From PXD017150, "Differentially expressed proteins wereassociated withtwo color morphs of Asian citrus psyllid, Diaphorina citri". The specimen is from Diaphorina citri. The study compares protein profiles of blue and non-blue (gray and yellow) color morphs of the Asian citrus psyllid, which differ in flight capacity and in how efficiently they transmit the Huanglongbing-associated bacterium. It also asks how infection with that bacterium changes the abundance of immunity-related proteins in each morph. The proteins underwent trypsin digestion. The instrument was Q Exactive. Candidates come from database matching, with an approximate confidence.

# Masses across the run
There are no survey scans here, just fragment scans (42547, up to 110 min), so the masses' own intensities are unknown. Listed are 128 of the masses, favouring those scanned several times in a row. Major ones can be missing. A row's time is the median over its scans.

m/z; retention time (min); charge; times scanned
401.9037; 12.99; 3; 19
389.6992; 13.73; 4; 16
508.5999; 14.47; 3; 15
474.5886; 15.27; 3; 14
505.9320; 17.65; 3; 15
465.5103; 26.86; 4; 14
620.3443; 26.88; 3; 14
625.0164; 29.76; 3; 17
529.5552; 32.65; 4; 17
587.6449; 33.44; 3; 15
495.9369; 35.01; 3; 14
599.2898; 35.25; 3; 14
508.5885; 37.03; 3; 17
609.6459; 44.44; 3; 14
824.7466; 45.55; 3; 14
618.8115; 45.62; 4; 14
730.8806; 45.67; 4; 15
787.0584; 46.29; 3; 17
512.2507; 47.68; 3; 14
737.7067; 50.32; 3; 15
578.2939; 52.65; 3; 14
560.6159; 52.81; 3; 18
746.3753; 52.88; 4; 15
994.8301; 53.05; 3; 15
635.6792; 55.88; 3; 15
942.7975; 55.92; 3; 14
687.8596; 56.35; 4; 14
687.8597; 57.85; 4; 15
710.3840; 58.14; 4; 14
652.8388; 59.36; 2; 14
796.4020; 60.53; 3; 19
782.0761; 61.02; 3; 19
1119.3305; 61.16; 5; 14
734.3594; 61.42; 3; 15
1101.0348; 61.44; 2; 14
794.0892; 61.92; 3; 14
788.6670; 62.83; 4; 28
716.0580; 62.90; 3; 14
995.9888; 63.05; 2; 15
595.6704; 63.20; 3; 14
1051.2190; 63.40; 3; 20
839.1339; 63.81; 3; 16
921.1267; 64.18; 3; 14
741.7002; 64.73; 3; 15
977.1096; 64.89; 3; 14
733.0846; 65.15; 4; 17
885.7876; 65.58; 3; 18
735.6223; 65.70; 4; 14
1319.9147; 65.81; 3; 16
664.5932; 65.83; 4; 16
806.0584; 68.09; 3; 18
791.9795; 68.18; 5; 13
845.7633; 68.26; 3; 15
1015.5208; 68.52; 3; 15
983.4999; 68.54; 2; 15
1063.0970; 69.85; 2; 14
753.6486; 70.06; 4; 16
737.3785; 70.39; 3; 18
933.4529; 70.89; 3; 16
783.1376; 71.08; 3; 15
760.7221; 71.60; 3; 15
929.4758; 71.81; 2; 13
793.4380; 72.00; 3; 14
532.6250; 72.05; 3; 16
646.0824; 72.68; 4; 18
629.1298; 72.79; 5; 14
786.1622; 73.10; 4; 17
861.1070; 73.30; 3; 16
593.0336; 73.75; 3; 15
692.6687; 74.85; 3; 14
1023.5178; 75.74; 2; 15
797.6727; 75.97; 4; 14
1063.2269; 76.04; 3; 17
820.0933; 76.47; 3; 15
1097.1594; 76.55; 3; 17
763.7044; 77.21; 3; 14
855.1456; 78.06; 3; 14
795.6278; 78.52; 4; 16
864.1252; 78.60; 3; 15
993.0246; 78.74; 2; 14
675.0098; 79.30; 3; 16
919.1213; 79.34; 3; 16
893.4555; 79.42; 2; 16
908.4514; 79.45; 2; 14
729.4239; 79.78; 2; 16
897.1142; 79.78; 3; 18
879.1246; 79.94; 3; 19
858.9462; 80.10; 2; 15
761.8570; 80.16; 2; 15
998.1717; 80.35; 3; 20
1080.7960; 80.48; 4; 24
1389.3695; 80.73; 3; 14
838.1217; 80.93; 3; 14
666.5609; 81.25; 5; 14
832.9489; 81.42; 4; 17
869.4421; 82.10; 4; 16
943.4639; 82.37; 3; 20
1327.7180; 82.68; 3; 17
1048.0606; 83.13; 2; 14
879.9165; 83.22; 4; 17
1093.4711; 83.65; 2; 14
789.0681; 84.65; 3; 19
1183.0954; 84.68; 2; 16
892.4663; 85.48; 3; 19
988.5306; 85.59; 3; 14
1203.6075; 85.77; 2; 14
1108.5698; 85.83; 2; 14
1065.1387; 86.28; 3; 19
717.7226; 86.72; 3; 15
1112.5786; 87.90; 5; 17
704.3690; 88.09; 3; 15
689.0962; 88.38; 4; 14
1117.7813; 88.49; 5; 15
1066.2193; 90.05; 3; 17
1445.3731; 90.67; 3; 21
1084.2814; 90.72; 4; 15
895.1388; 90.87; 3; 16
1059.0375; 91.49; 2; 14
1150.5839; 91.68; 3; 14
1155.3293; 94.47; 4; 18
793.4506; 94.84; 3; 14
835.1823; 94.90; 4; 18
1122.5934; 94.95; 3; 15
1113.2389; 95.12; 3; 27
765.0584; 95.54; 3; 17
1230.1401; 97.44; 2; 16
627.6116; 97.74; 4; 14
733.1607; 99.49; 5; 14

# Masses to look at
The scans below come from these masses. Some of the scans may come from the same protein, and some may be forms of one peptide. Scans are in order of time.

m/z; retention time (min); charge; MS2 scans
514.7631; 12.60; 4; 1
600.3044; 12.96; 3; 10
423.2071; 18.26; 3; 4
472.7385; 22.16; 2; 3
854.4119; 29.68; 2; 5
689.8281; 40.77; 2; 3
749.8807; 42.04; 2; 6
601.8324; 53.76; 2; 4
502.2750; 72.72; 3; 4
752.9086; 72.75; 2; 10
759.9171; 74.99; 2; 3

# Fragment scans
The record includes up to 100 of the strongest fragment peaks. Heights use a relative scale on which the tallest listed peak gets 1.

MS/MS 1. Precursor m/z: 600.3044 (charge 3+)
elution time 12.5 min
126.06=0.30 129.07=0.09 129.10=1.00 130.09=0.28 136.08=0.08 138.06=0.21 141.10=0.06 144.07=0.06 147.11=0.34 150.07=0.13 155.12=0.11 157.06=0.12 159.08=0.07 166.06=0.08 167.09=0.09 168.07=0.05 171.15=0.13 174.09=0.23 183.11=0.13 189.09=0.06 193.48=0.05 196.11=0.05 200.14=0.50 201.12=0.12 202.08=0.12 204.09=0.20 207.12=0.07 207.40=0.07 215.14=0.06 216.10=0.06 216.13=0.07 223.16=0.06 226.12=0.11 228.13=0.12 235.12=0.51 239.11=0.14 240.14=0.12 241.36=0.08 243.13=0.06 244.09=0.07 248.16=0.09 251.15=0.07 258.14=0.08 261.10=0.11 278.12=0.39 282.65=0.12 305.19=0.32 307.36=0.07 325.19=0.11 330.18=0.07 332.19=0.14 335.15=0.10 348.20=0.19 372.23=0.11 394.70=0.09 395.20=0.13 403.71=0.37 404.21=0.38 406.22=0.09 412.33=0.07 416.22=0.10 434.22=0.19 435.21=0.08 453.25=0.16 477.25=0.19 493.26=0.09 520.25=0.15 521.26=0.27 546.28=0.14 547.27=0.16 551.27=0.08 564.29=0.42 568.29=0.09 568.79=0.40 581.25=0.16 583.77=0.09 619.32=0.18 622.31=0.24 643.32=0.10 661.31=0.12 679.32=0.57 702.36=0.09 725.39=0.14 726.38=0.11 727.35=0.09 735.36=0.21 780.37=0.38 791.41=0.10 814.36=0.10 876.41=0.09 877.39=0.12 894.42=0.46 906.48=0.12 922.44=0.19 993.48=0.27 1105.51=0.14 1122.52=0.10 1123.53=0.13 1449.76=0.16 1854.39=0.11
Interpreted peaks: 147.11: y1 +K; 248.16: y2 +T; 305.19: y3 +G; 434.22: y4 +E; 521.26: y5 +S; 622.31: y6 +T; 679.32: y7 +G; 780.37: y8 +T; 894.42: y9 +N; 993.48: y10 +V; 1122.52: y11 +E; 735.36: y14(2+) +PHI; 202.08: b2 +NS; 564.29: b5 +KPH; 282.65: b5(2+); 403.71: b7(2+) +IE; 453.25: b8(2+) +V; 129.10: y1-18; 130.09: y1-17; 416.22: y4-18; 661.31: y7-18; 876.41: y9-18; 877.39: y9-17; 1105.51: y11-17; 546.28: b5-18; 547.27: b5-17; 330.18: b6-18(2+); 394.70: b7-18(2+); 395.20: b7-17(2+); 174.09: a2; 348.20: int PHI; 477.25: int PHIE; 404.21: b7(2+) M+1; 1123.53: y11 M+1
Rank 1: NSKPHIEVNTGTSEGTK, near certain
From: LOW QUALITY PROTEIN: endoplasmic reticulum chaperone BiP-like (LOC103513817, A0A1S3D8X3)

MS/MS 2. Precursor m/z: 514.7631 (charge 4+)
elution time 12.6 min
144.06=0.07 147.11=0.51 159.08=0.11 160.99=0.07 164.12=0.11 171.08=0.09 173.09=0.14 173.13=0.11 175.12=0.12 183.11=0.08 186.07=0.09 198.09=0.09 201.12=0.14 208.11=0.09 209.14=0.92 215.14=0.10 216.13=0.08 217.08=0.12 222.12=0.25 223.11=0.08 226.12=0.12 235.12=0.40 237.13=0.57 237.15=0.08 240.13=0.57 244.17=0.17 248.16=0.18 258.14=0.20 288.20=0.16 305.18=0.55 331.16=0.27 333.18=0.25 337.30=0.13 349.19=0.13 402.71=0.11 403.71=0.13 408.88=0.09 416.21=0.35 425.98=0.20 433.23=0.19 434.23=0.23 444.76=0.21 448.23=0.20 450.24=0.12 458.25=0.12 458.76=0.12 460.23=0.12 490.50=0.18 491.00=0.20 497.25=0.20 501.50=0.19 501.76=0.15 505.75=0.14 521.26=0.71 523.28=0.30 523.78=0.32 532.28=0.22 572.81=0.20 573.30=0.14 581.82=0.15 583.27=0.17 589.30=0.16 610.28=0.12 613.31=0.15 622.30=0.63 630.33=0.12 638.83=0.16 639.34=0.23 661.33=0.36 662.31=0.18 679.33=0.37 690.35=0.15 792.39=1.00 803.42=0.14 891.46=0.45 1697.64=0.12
Relative to scan 1, the neutral mass is about 257.13 Da heavier. Recurring here: scan 1's y1, y2, y3, y4, y5, y6 and y7. Moved by the same mass, divided by the ion's charge: that scan's b7(2+) to 532.28 (b9(2+) here), b8(2+) to 581.82 (b10(2+) here).
Interpreted peaks: 147.11: y1 +K; 248.16: y2 +T; 305.18: y3 +G; 434.23: y4 +E; 521.26: y5 +S; 622.30: y6 +T; 679.33: y7 +G; 497.25: y10(2+) +VNT; 258.14: b2 +EK; 532.28: b9(2+); 581.82: b10(2+) +V; 638.83: b11(2+) +N; 416.21: y4-18; 661.33: y7-18; 331.16: y7-18(2+); 240.13: b2-18; 803.42: b7-18; 402.71: b7-17(2+); 458.76: b8-18(2+); 523.28: b9-18(2+); 523.78: b9-17(2+); 572.81: b10-18(2+); 573.30: b10-17(2+); 630.33: b11-17(2+); 159.08: int TG; 216.13: int SK; 217.08: int SE; 235.12: int PH; 450.24: int SKPH; 639.34: b11(2+) M+1
Rank 1: EKNSKPHIEVNTGTSEGTK, near certain
From: LOW QUALITY PROTEIN: endoplasmic reticulum chaperone BiP-like (LOC103513817, A0A1S3D8X3)

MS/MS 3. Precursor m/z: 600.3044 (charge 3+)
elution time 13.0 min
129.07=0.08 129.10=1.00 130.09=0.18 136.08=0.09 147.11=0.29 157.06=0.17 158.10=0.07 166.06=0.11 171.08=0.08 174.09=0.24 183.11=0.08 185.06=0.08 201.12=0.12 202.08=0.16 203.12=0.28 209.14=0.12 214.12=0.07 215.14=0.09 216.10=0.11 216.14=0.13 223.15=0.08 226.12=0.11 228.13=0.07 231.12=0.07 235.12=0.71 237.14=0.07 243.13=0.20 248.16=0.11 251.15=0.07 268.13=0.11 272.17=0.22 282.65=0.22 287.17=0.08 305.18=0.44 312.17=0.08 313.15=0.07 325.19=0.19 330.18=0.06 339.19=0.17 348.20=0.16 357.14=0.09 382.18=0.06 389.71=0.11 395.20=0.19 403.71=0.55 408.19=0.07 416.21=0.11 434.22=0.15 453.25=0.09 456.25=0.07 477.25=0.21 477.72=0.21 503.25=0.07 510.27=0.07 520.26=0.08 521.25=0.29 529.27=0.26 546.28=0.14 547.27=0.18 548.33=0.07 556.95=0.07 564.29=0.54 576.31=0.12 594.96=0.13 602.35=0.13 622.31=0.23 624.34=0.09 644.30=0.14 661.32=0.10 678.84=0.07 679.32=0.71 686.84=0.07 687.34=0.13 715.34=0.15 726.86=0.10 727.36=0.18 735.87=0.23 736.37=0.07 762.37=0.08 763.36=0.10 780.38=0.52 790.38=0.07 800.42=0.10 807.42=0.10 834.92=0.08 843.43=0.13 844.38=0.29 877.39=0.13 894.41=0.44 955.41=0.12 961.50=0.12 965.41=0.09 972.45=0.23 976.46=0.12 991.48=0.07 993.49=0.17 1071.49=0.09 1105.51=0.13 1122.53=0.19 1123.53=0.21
The same precursor as scan 1. Recurring here: that scan's y4, y5, y6, y7, y8, y9, y10 and y11.
Interpreted peaks: 147.11: y1 +K; 248.16: y2 +T; 305.18: y3 +G; 434.22: y4 +E; 521.25: y5 +S; 622.31: y6 +T; 679.32: y7 +G; 780.38: y8 +T; 894.41: y9 +N; 993.49: y10 +V; 1122.53: y11 +E; 686.84: y13(2+) +HI; 202.08: b2 +NS; 330.18: b3 +K; 214.12: b4(2+) +P; 564.29: b5 +H; 282.65: b5(2+); 339.19: b6(2+) +I; 403.71: b7(2+) +E; 453.25: b8(2+) +V; 510.27: b9(2+) +N; 129.10: y1-18; 130.09: y1-17; 287.17: y3-18; 416.21: y4-18; 503.25: y5-18; 661.32: y7-18; 762.37: y8-18; 382.18: y8-17(2+); 877.39: y9-17; 976.46: y10-17; 1105.51: y11-17; 726.86: y14-17(2+); 185.06: b2-17; 312.17: b3-18; 313.15: b3-17; 546.28: b5-18; 547.27: b5-17; 395.20: b7-17(2+); 174.09: a2; 215.14: int IE-28; 216.10: int NT; 216.14: int SK; 223.15: int HI-28; 235.12: int PH; 243.13: int IE; 251.15: int HI; 348.20: int PHI; 456.25: int IEVN; 477.25: int PHIE; 727.36: y14-17(2+) M+1; 1123.53: y11 M+1
Rank 1: NSKPHIEVNTGTSEGTK, near certain
From: LOW QUALITY PROTEIN: endoplasmic reticulum chaperone BiP-like (LOC103513817, A0A1S3D8X3)

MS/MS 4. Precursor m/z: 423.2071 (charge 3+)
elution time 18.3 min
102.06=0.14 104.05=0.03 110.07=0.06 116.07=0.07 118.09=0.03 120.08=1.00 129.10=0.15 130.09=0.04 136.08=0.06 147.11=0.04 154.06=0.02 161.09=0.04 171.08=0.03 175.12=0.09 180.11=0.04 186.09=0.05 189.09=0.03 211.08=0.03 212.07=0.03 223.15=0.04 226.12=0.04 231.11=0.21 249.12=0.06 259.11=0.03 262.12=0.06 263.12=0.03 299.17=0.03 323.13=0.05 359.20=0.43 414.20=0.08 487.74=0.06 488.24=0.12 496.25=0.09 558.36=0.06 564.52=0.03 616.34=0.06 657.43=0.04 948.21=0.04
Interpreted peaks: 175.12: y1 +R; 359.20: y3 +PS; 180.11: y3(2+); 488.24: y4 +E; 616.34: y5 +K; 496.25: y8(2+) +FNN; 414.20: y7-17(2+); 487.74: y8-17(2+); 259.11: b2-18; 102.06: a1; 249.12: a2; 262.12: int FN; 120.08: immonium F
Rank 1: EFFNNKEPSR, near certain
From: LOW QUALITY PROTEIN: endoplasmic reticulum chaperone BiP-like (LOC103513817, A0A1S3D8X3)

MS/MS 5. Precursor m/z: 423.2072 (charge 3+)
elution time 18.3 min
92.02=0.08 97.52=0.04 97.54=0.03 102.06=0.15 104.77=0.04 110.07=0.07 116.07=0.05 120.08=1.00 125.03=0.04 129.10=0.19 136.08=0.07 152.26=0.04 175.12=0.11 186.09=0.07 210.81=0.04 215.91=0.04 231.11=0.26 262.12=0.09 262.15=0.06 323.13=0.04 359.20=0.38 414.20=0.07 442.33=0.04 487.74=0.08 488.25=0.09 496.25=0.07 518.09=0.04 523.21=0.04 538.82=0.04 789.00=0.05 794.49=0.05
Same precursor as scan 4 and at about the same time. Recurring here: that scan's y1, y3, y4 and y8(2+).
Interpreted peaks: 175.12: y1 +R; 262.15: y2 +S; 359.20: y3 +P; 488.25: y4 +E; 496.25: y8(2+); 414.20: y7-17(2+); 487.74: y8-17(2+); 102.06: a1; 262.12: int FN; 120.08: immonium F
Rank 1: EFFNNKEPSR, near certain
From: LOW QUALITY PROTEIN: endoplasmic reticulum chaperone BiP-like (LOC103513817, A0A1S3D8X3)

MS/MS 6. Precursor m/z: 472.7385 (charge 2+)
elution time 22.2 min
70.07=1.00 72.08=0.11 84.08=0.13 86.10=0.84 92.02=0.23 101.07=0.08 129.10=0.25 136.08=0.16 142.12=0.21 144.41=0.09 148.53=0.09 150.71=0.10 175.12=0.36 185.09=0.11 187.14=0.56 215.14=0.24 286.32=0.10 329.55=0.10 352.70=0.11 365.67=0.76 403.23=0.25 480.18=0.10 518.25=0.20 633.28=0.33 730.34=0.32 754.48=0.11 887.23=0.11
Interpreted peaks: 175.12: y1 +R; 403.23: y3 +ID; 518.25: y4 +D; 633.28: y5 +D; 730.34: y6 +P; 365.67: y6(2+); 215.14: b2 +LT; 187.14: a2; 70.07: immonium P; 86.10: immonium L/I
Rank 1: LTPDDIDR, near certain
From: LOW QUALITY PROTEIN: endoplasmic reticulum chaperone BiP-like (LOC103513817, A0A1S3D8X3)

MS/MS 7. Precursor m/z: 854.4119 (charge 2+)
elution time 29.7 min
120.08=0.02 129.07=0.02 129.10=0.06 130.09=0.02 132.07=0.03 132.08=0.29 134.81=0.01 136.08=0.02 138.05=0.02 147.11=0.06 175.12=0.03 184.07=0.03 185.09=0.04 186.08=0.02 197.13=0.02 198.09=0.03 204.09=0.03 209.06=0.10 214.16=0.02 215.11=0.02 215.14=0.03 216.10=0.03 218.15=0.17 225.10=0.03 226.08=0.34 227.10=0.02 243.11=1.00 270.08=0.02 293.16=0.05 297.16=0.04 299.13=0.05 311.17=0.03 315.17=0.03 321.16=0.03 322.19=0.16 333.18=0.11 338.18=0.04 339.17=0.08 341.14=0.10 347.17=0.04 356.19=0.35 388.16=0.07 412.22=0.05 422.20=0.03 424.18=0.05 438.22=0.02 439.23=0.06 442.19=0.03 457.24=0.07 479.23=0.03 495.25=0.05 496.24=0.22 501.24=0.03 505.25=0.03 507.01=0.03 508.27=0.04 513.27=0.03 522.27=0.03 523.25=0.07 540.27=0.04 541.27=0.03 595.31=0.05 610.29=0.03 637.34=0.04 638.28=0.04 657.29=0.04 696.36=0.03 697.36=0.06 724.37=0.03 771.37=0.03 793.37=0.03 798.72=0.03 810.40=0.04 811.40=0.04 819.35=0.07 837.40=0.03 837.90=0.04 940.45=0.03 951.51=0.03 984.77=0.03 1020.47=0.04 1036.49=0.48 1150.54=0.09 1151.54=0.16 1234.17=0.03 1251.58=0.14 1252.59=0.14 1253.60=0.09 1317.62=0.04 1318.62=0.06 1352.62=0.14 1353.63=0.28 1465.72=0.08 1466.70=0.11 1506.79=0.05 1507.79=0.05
Interpreted peaks: 147.11: y1 +K; 218.15: y2 +A; 333.18: y3 +D; 496.24: y4 +Y; 595.31: y5 +V; 696.36: y6 +T; 810.40: y7 +N; 1036.49: y9 +PE; 1150.54: y10 +N; 1251.58: y11 +T; 1352.62: y12 +T; 1465.72: y13 +L; 243.11: b2 +NQ; 356.19: b3 +L; 457.24: b4 +T; 129.10: y1-18; 130.09: y1-17; 315.17: y3-18; 793.37: y7-17; 225.10: b2-18; 226.08: b2-17; 338.18: b3-18; 339.17: b3-17; 439.23: b4-18; 540.27: b5-18; 541.27: b5-17; 215.11: a2; 197.13: int LT-18; 198.09: int TN-18; 215.14: int LT; 216.10: int TN; 227.10: int PE; 341.14: int NPE; 442.19: int TNPE; 136.08: immonium Y; 1252.59: y11 M+1
Rank 1: NQLTTNPENTVYDAK, near certain
From: LOW QUALITY PROTEIN: endoplasmic reticulum chaperone BiP-like (LOC103513817, A0A1S3D8X3)

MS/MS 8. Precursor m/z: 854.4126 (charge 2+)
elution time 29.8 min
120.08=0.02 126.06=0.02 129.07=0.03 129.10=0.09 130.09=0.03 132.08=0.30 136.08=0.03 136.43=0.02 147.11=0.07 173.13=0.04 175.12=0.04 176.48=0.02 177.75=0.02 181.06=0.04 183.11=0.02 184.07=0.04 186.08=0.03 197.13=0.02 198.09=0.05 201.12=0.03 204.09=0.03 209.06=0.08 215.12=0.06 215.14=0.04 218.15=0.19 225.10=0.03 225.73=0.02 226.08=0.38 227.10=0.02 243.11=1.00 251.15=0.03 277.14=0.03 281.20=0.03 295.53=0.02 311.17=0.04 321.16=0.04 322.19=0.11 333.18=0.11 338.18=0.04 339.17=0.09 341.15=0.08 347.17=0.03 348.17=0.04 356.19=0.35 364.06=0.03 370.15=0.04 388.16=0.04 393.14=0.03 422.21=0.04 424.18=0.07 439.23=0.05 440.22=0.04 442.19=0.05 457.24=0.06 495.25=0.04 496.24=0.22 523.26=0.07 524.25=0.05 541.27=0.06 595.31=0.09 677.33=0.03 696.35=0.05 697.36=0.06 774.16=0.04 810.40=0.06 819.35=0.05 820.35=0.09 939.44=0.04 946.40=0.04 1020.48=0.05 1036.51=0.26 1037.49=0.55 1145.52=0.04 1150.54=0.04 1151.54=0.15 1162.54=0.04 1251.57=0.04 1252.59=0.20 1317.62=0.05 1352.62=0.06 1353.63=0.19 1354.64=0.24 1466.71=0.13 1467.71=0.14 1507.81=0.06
The same precursor as scan 7 and at about the same time. The peaks in common include that scan's y3, y4, y5, y6, y7, y10, y11 and y12.
Interpreted peaks: 147.11: y1 +K; 218.15: y2 +A; 333.18: y3 +D; 496.24: y4 +Y; 595.31: y5 +V; 696.35: y6 +T; 810.40: y7 +N; 939.44: y8 +E; 1150.54: y10 +NP; 1251.57: y11 +T; 1352.62: y12 +T; 243.11: b2 +NQ; 356.19: b3 +L; 457.24: b4 +T; 129.10: y1-18; 130.09: y1-17; 201.12: y2-17; 225.10: b2-18; 226.08: b2-17; 338.18: b3-18; 339.17: b3-17; 439.23: b4-18; 541.27: b5-17; 215.12: a2; 197.13: int LT-18; 215.14: int LT; 227.10: int PE; 341.15: int NPE; 442.19: int TNPE; 136.08: immonium Y
Rank 1: NQLTTNPENTVYDAK, near certain
From: LOW QUALITY PROTEIN: endoplasmic reticulum chaperone BiP-like (LOC103513817, A0A1S3D8X3)

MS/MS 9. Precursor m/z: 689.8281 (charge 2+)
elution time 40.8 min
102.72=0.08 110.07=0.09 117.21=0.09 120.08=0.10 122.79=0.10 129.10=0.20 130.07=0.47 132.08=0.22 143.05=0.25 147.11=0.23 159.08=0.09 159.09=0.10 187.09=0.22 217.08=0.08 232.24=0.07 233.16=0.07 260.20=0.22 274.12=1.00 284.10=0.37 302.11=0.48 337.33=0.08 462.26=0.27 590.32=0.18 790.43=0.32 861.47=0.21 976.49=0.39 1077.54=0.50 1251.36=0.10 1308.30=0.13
Interpreted peaks: 147.11: y1 +K; 260.20: y2 +I; 462.26: y4 +SD; 590.32: y5 +Q; 790.43: y7 +TV; 861.47: y8 +A; 976.49: y9 +D; 1077.54: y10 +T; 302.11: b2 +DW; 129.10: y1-18; 284.10: b2-18; 274.12: a2; 217.08: int TD; 159.09: immonium W
Rank 1: DWTDATVQSDIK, near certain
From: LOW QUALITY PROTEIN: endoplasmic reticulum chaperone BiP-like (LOC103513817, A0A1S3D8X3)

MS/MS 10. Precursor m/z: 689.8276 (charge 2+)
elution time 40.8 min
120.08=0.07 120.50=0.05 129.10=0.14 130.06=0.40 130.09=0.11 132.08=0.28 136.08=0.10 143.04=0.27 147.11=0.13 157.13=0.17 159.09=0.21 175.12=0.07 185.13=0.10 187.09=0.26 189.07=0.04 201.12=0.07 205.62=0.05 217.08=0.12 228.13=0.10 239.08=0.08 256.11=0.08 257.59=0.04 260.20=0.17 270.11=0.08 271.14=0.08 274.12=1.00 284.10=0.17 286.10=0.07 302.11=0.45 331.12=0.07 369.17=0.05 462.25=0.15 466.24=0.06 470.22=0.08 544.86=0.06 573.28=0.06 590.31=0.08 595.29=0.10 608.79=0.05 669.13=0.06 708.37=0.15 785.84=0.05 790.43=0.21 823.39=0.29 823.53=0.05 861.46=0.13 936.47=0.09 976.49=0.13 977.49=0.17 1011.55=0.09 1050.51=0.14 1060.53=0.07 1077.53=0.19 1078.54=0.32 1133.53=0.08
The same precursor as scan 9 and at about the same time. Shared peaks include that scan's y1, y2, y4, y5, y7, y8, y9 and y10.
Interpreted peaks: 147.11: y1 +K; 260.20: y2 +I; 462.25: y4 +SD; 590.31: y5 +Q; 790.43: y7 +TV; 861.46: y8 +A; 976.49: y9 +D; 1077.53: y10 +T; 302.11: b2 +DW; 129.10: y1-18; 130.09: y1-17; 573.28: y5-17; 284.10: b2-18; 274.12: a2; 201.12: int TV; 217.08: int TD; 228.13: int VQ; 331.12: int QSD; 159.09: immonium W
Rank 1: DWTDATVQSDIK, near certain
From: LOW QUALITY PROTEIN: endoplasmic reticulum chaperone BiP-like (LOC103513817, A0A1S3D8X3)

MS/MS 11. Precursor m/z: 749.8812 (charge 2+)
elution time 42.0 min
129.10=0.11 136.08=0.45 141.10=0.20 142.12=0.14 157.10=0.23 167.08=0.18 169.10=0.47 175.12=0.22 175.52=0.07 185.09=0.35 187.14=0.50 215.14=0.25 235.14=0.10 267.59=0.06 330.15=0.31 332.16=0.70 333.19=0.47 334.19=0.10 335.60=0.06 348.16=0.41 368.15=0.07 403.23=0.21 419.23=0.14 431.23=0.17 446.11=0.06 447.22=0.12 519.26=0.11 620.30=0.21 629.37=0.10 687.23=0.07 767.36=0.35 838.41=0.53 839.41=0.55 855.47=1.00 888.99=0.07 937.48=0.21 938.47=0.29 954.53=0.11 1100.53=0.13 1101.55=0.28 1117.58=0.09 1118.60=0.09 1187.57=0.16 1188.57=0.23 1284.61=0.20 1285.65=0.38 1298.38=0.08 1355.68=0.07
Interpreted peaks: 175.12: y1 +R; 333.19: y3 +GT; 519.26: y5 +AD; 620.30: y6 +T; 767.36: y7 +F; 838.41: y8 +A; 937.48: y9 +V; 1100.53: y10 +Y; 1187.57: y11 +S; 1284.61: y12 +P; 215.14: b2 +IT; 187.14: a2; 330.15: int PSY-18; 348.16: int PSY; 419.23: int VAFT; 447.22: int PSYV; 136.08: immonium Y; 839.41: y8 M+1; 1188.57: y11 M+1
Rank 1: ITPSYVAFTADGTR, near certain
From: LOW QUALITY PROTEIN: endoplasmic reticulum chaperone BiP-like (LOC103513817, A0A1S3D8X3)

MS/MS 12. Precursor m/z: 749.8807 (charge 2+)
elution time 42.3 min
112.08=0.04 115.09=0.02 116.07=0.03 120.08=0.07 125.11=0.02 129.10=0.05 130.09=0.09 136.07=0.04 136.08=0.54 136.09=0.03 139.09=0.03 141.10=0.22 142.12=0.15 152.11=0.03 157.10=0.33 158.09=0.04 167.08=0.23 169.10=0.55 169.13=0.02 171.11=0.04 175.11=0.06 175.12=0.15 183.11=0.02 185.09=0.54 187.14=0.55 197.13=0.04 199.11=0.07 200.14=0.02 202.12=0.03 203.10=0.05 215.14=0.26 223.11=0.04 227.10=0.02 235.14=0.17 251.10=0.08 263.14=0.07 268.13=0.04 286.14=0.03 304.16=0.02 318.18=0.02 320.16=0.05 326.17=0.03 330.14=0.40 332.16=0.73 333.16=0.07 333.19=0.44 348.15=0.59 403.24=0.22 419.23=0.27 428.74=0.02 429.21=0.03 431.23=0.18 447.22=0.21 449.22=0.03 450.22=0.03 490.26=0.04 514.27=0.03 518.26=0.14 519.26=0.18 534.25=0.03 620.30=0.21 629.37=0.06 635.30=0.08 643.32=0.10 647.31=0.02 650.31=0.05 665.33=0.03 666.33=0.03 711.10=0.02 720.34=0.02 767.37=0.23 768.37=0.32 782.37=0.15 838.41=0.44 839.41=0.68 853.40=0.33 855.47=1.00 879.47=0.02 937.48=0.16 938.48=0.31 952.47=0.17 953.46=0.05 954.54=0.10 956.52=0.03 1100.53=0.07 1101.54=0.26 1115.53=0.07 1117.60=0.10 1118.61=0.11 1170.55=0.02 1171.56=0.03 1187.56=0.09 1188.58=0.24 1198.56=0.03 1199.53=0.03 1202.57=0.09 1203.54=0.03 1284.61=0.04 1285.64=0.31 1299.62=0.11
The same precursor as scan 11 and at about the same time. Recurring here: that scan's y5, y6, y7, y8, y9, y10, y11 and y12.
Interpreted peaks: 175.12: y1 +R; 333.19: y3 +GT; 519.26: y5 +AD; 620.30: y6 +T; 767.37: y7 +F; 838.41: y8 +A; 937.48: y9 +V; 1100.53: y10 +Y; 1187.56: y11 +S; 1284.61: y12 +P; 215.14: b2 +IT; 879.47: b8; 158.09: y1-17; 1170.55: y11-17; 197.13: b2-18; 187.14: a2; 268.13: int TPS-18; 286.14: int TPS; 318.18: int VAF; 320.16: int AFT; 330.14: int PSY-18; 348.15: int PSY; 419.23: int VAFT; 447.22: int PSYV; 518.26: int PSYVA; 665.33: int PSYVAF; 120.08: immonium F; 136.08: immonium Y; 1171.56: y11-17 M+1
Rank 1: ITPSYVAFTADGTR, near certain
From: LOW QUALITY PROTEIN: endoplasmic reticulum chaperone BiP-like (LOC103513817, A0A1S3D8X3)

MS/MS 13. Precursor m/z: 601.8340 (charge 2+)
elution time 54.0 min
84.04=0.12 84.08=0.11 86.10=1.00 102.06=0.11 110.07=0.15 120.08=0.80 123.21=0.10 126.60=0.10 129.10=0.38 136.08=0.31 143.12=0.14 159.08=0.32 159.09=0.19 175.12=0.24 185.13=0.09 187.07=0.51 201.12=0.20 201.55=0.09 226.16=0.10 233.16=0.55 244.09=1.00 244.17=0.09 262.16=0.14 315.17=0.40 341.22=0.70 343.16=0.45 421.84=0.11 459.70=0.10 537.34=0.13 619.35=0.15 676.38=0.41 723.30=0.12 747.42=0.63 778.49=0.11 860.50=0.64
Interpreted peaks: 175.12: y1 +R; 619.35: y5; 676.38: y6 +G; 747.42: y7 +A; 860.50: y8 +I; 187.07: b2 +DA; 244.09: b3 +G; 343.16: b4 +V; 159.08: a2; 315.17: a4; 185.13: int IA; 201.12: int TV; 341.22: int AGVI; 86.10: immonium L/I
Rank 1: DAGVIAGLTVMR, near certain
From: LOW QUALITY PROTEIN: endoplasmic reticulum chaperone BiP-like (LOC103513817, A0A1S3D8X3)

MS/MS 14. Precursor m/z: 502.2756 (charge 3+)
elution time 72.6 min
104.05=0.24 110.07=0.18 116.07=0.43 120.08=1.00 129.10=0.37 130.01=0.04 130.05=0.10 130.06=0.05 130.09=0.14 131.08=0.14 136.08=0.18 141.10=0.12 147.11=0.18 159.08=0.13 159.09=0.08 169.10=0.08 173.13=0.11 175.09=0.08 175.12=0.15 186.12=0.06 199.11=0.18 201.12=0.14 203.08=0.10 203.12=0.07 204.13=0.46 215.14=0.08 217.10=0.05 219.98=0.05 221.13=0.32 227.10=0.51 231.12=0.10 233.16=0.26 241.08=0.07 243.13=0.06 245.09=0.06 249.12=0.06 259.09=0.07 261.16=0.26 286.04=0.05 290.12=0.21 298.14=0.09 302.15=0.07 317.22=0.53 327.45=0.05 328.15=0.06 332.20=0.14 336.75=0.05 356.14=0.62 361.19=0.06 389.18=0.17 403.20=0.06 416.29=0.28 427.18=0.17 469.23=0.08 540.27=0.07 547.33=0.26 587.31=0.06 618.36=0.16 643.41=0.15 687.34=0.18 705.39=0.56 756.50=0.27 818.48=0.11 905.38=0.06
Interpreted peaks: 147.11: y1 +K; 204.13: y2 +G; 317.22: y3 +L; 416.29: y4 +V; 547.33: y5 +M; 618.36: y6 +A; 705.39: y7 +S; 818.48: y8 +I; 587.31: y11(2+) +PEE; 261.16: b2 +IF; 332.20: b3 +A; 687.34: b6 +PEE; 129.10: y1-18; 130.09: y1-17; 186.12: y2-18; 233.16: a2; 131.08: int SA-28; 141.10: int AP-28; 159.08: int SA; 169.10: int AP; 173.13: int IS-28; 175.09: int AM-28; 199.11: int PE-28; 201.12: int IS; 203.08: int AM; 203.12: int MV-28; 215.14: int EI-28; 227.10: int PE; 231.12: int MV; 241.08: int EE-18; 243.13: int EI; 259.09: int EE; 290.12: int SAM; 298.14: int APE; 302.15: int AMV; 356.14: int PEE; 389.18: int SAMV; 427.18: int APEE; 469.23: int PEEI; 104.05: immonium M; 120.08: immonium F
Rank 1: IFAPEEISAMVLGK, near certain
From: LOW QUALITY PROTEIN: endoplasmic reticulum chaperone BiP-like (LOC103513817, A0A1S3D8X3)

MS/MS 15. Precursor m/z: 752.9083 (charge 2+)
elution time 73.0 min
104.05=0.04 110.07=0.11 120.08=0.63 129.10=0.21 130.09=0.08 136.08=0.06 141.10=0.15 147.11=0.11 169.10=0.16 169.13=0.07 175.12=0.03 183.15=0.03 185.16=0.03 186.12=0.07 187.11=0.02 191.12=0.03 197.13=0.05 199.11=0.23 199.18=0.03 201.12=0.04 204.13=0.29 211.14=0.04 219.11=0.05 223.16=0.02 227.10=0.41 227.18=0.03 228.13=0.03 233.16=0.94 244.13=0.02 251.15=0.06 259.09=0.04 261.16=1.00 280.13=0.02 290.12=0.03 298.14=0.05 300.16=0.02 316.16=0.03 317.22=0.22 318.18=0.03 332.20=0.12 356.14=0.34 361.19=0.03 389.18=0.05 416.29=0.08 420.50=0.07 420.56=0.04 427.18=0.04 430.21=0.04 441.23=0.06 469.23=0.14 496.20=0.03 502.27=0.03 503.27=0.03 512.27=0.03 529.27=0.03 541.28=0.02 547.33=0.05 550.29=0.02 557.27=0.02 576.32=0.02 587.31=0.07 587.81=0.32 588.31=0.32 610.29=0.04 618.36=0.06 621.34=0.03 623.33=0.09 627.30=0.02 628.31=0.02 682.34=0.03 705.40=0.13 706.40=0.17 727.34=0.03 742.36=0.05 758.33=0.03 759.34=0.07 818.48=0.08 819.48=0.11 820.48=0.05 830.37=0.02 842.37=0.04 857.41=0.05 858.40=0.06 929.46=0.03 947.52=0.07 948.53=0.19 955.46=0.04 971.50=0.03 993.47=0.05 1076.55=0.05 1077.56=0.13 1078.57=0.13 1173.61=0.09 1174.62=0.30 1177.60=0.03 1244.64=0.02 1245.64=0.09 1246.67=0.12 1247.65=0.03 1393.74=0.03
The same neutral mass as scan 14, in a different charge state and at about the same time. Shared peaks include scan 14's y2, y3, y4, y5, y6, y7, y8 and y11(2+).
Interpreted peaks: 147.11: y1 +K; 204.13: y2 +G; 317.22: y3 +L; 416.29: y4 +V; 547.33: y5 +M; 618.36: y6 +A; 705.40: y7 +S; 818.48: y8 +I; 947.52: y9 +E; 1076.55: y10 +E; 1173.61: y11 +P; 587.31: y11(2+); 261.16: b2 +IF; 332.20: b3 +A; 129.10: y1-18; 130.09: y1-17; 186.12: y2-18; 187.11: y2-17; 233.16: a2; 141.10: int AP-28; 169.10: int AP; 191.12: int FA-28; 199.11: int PE-28; 201.12: int IS; 219.11: int FA; 227.10: int PE; 259.09: int EE; 280.13: int APE-18; 290.12: int SAM; 298.14: int APE; 316.16: int FAP; 356.14: int PEE; 389.18: int SAMV; 427.18: int APEE; 469.23: int PEEI; 627.30: int PEEISA; 104.05: immonium M; 120.08: immonium F
Rank 1: IFAPEEISAMVLGK, near certain
From: LOW QUALITY PROTEIN: endoplasmic reticulum chaperone BiP-like (LOC103513817, A0A1S3D8X3)

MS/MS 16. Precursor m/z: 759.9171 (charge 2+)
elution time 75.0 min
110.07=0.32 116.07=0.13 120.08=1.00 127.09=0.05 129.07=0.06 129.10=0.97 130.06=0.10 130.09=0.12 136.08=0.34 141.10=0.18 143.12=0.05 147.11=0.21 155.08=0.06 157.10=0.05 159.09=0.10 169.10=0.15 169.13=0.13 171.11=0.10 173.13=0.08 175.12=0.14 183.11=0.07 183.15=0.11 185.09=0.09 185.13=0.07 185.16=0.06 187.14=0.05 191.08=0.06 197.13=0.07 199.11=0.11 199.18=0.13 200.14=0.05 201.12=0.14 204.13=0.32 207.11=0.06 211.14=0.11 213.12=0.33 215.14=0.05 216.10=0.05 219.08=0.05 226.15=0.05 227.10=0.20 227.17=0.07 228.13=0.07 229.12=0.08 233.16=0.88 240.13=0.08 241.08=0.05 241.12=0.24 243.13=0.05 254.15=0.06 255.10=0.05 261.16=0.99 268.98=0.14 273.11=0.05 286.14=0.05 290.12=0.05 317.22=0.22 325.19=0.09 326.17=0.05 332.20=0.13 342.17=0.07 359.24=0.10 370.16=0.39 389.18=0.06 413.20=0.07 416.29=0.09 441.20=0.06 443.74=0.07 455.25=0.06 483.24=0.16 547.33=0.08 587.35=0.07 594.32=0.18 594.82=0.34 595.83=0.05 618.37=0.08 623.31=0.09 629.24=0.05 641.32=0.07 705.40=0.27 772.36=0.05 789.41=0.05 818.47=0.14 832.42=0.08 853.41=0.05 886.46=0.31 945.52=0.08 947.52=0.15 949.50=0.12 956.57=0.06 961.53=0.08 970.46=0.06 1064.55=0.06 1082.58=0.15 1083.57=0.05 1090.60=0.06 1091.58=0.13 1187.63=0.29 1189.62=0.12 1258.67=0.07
Relative to scan 14, the neutral mass is about 14.01 Da heavier. Recurring here: scan 14's y1, y2, y3, y4, y5, y6, y7 and y8. Shifted by that mass, divided by the ion's charge: scan 14's y11(2+) to 594.32.
Interpreted peaks: 147.11: y1 +K; 204.13: y2 +G; 317.22: y3 +L; 416.29: y4 +V; 547.33: y5 +M; 618.37: y6 +A; 705.40: y7 +S; 818.47: y8 +I; 947.52: y9 +E; 1187.63: y11 +PE[+14.0157]; 594.32: y11(2+); 1258.67: y12 +A; 261.16: b2 +IF; 332.20: b3 +A; 129.10: y1-18; 130.09: y1-17; 233.16: a2; 290.12: int SAM; 370.16: int PE[+14.0157]E; 389.18: int SAMV; 483.24: int PE[+14.0157]EI; 641.32: int PE[+14.0157]EISA; 120.08: immonium F
Rank 1: IFAPE[+14.0157]EISAMVLGK, likely / IFAPEE[+14.0157]ISAMVLGK, long shot
The site of the modification is ambiguous.
From: LOW QUALITY PROTEIN: endoplasmic reticulum chaperone BiP-like (LOC103513817, A0A1S3D8X3)

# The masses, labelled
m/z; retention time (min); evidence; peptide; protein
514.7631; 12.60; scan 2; EKNSKPHIEVNTGTSEGTK; LOW QUALITY PROTEIN: endoplasmic reticulum chaperone BiP-like (A0A1S3D8X3)
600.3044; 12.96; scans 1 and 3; NSKPHIEVNTGTSEGTK; LOW QUALITY PROTEIN: endoplasmic reticulum chaperone BiP-like (A0A1S3D8X3)
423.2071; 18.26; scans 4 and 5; EFFNNKEPSR; LOW QUALITY PROTEIN: endoplasmic reticulum chaperone BiP-like (A0A1S3D8X3)
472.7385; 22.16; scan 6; LTPDDIDR; LOW QUALITY PROTEIN: endoplasmic reticulum chaperone BiP-like (A0A1S3D8X3)
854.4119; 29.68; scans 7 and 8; NQLTTNPENTVYDAK; LOW QUALITY PROTEIN: endoplasmic reticulum chaperone BiP-like (A0A1S3D8X3)
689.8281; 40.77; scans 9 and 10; DWTDATVQSDIK; LOW QUALITY PROTEIN: endoplasmic reticulum chaperone BiP-like (A0A1S3D8X3)
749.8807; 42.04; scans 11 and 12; ITPSYVAFTADGTR; LOW QUALITY PROTEIN: endoplasmic reticulum chaperone BiP-like (A0A1S3D8X3)
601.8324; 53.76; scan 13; DAGVIAGLTVMR; LOW QUALITY PROTEIN: endoplasmic reticulum chaperone BiP-like (A0A1S3D8X3)
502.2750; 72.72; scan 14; IFAPEEISAMVLGK; LOW QUALITY PROTEIN: endoplasmic reticulum chaperone BiP-like (A0A1S3D8X3)
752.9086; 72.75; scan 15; IFAPEEISAMVLGK; LOW QUALITY PROTEIN: endoplasmic reticulum chaperone BiP-like (A0A1S3D8X3)
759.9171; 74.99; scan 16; IFAPE[+14.0157]EISAMVLGK (site uncertain); LOW QUALITY PROTEIN: endoplasmic reticulum chaperone BiP-like (A0A1S3D8X3)

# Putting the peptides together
- Scans 1, 2, 3, 4, 5, 6, 7, 8, 9, 10, 11, 12, 13, 14, 15 and 16: 9 peptides of LOW QUALITY PROTEIN: endoplasmic reticulum chaperone BiP-like (LOC103513817, A0A1S3D8X3). These scans cover residues 63-76, 84-98, 104-115, 123-155, 189-200, 385-394 and 541-548 of its 662 residues.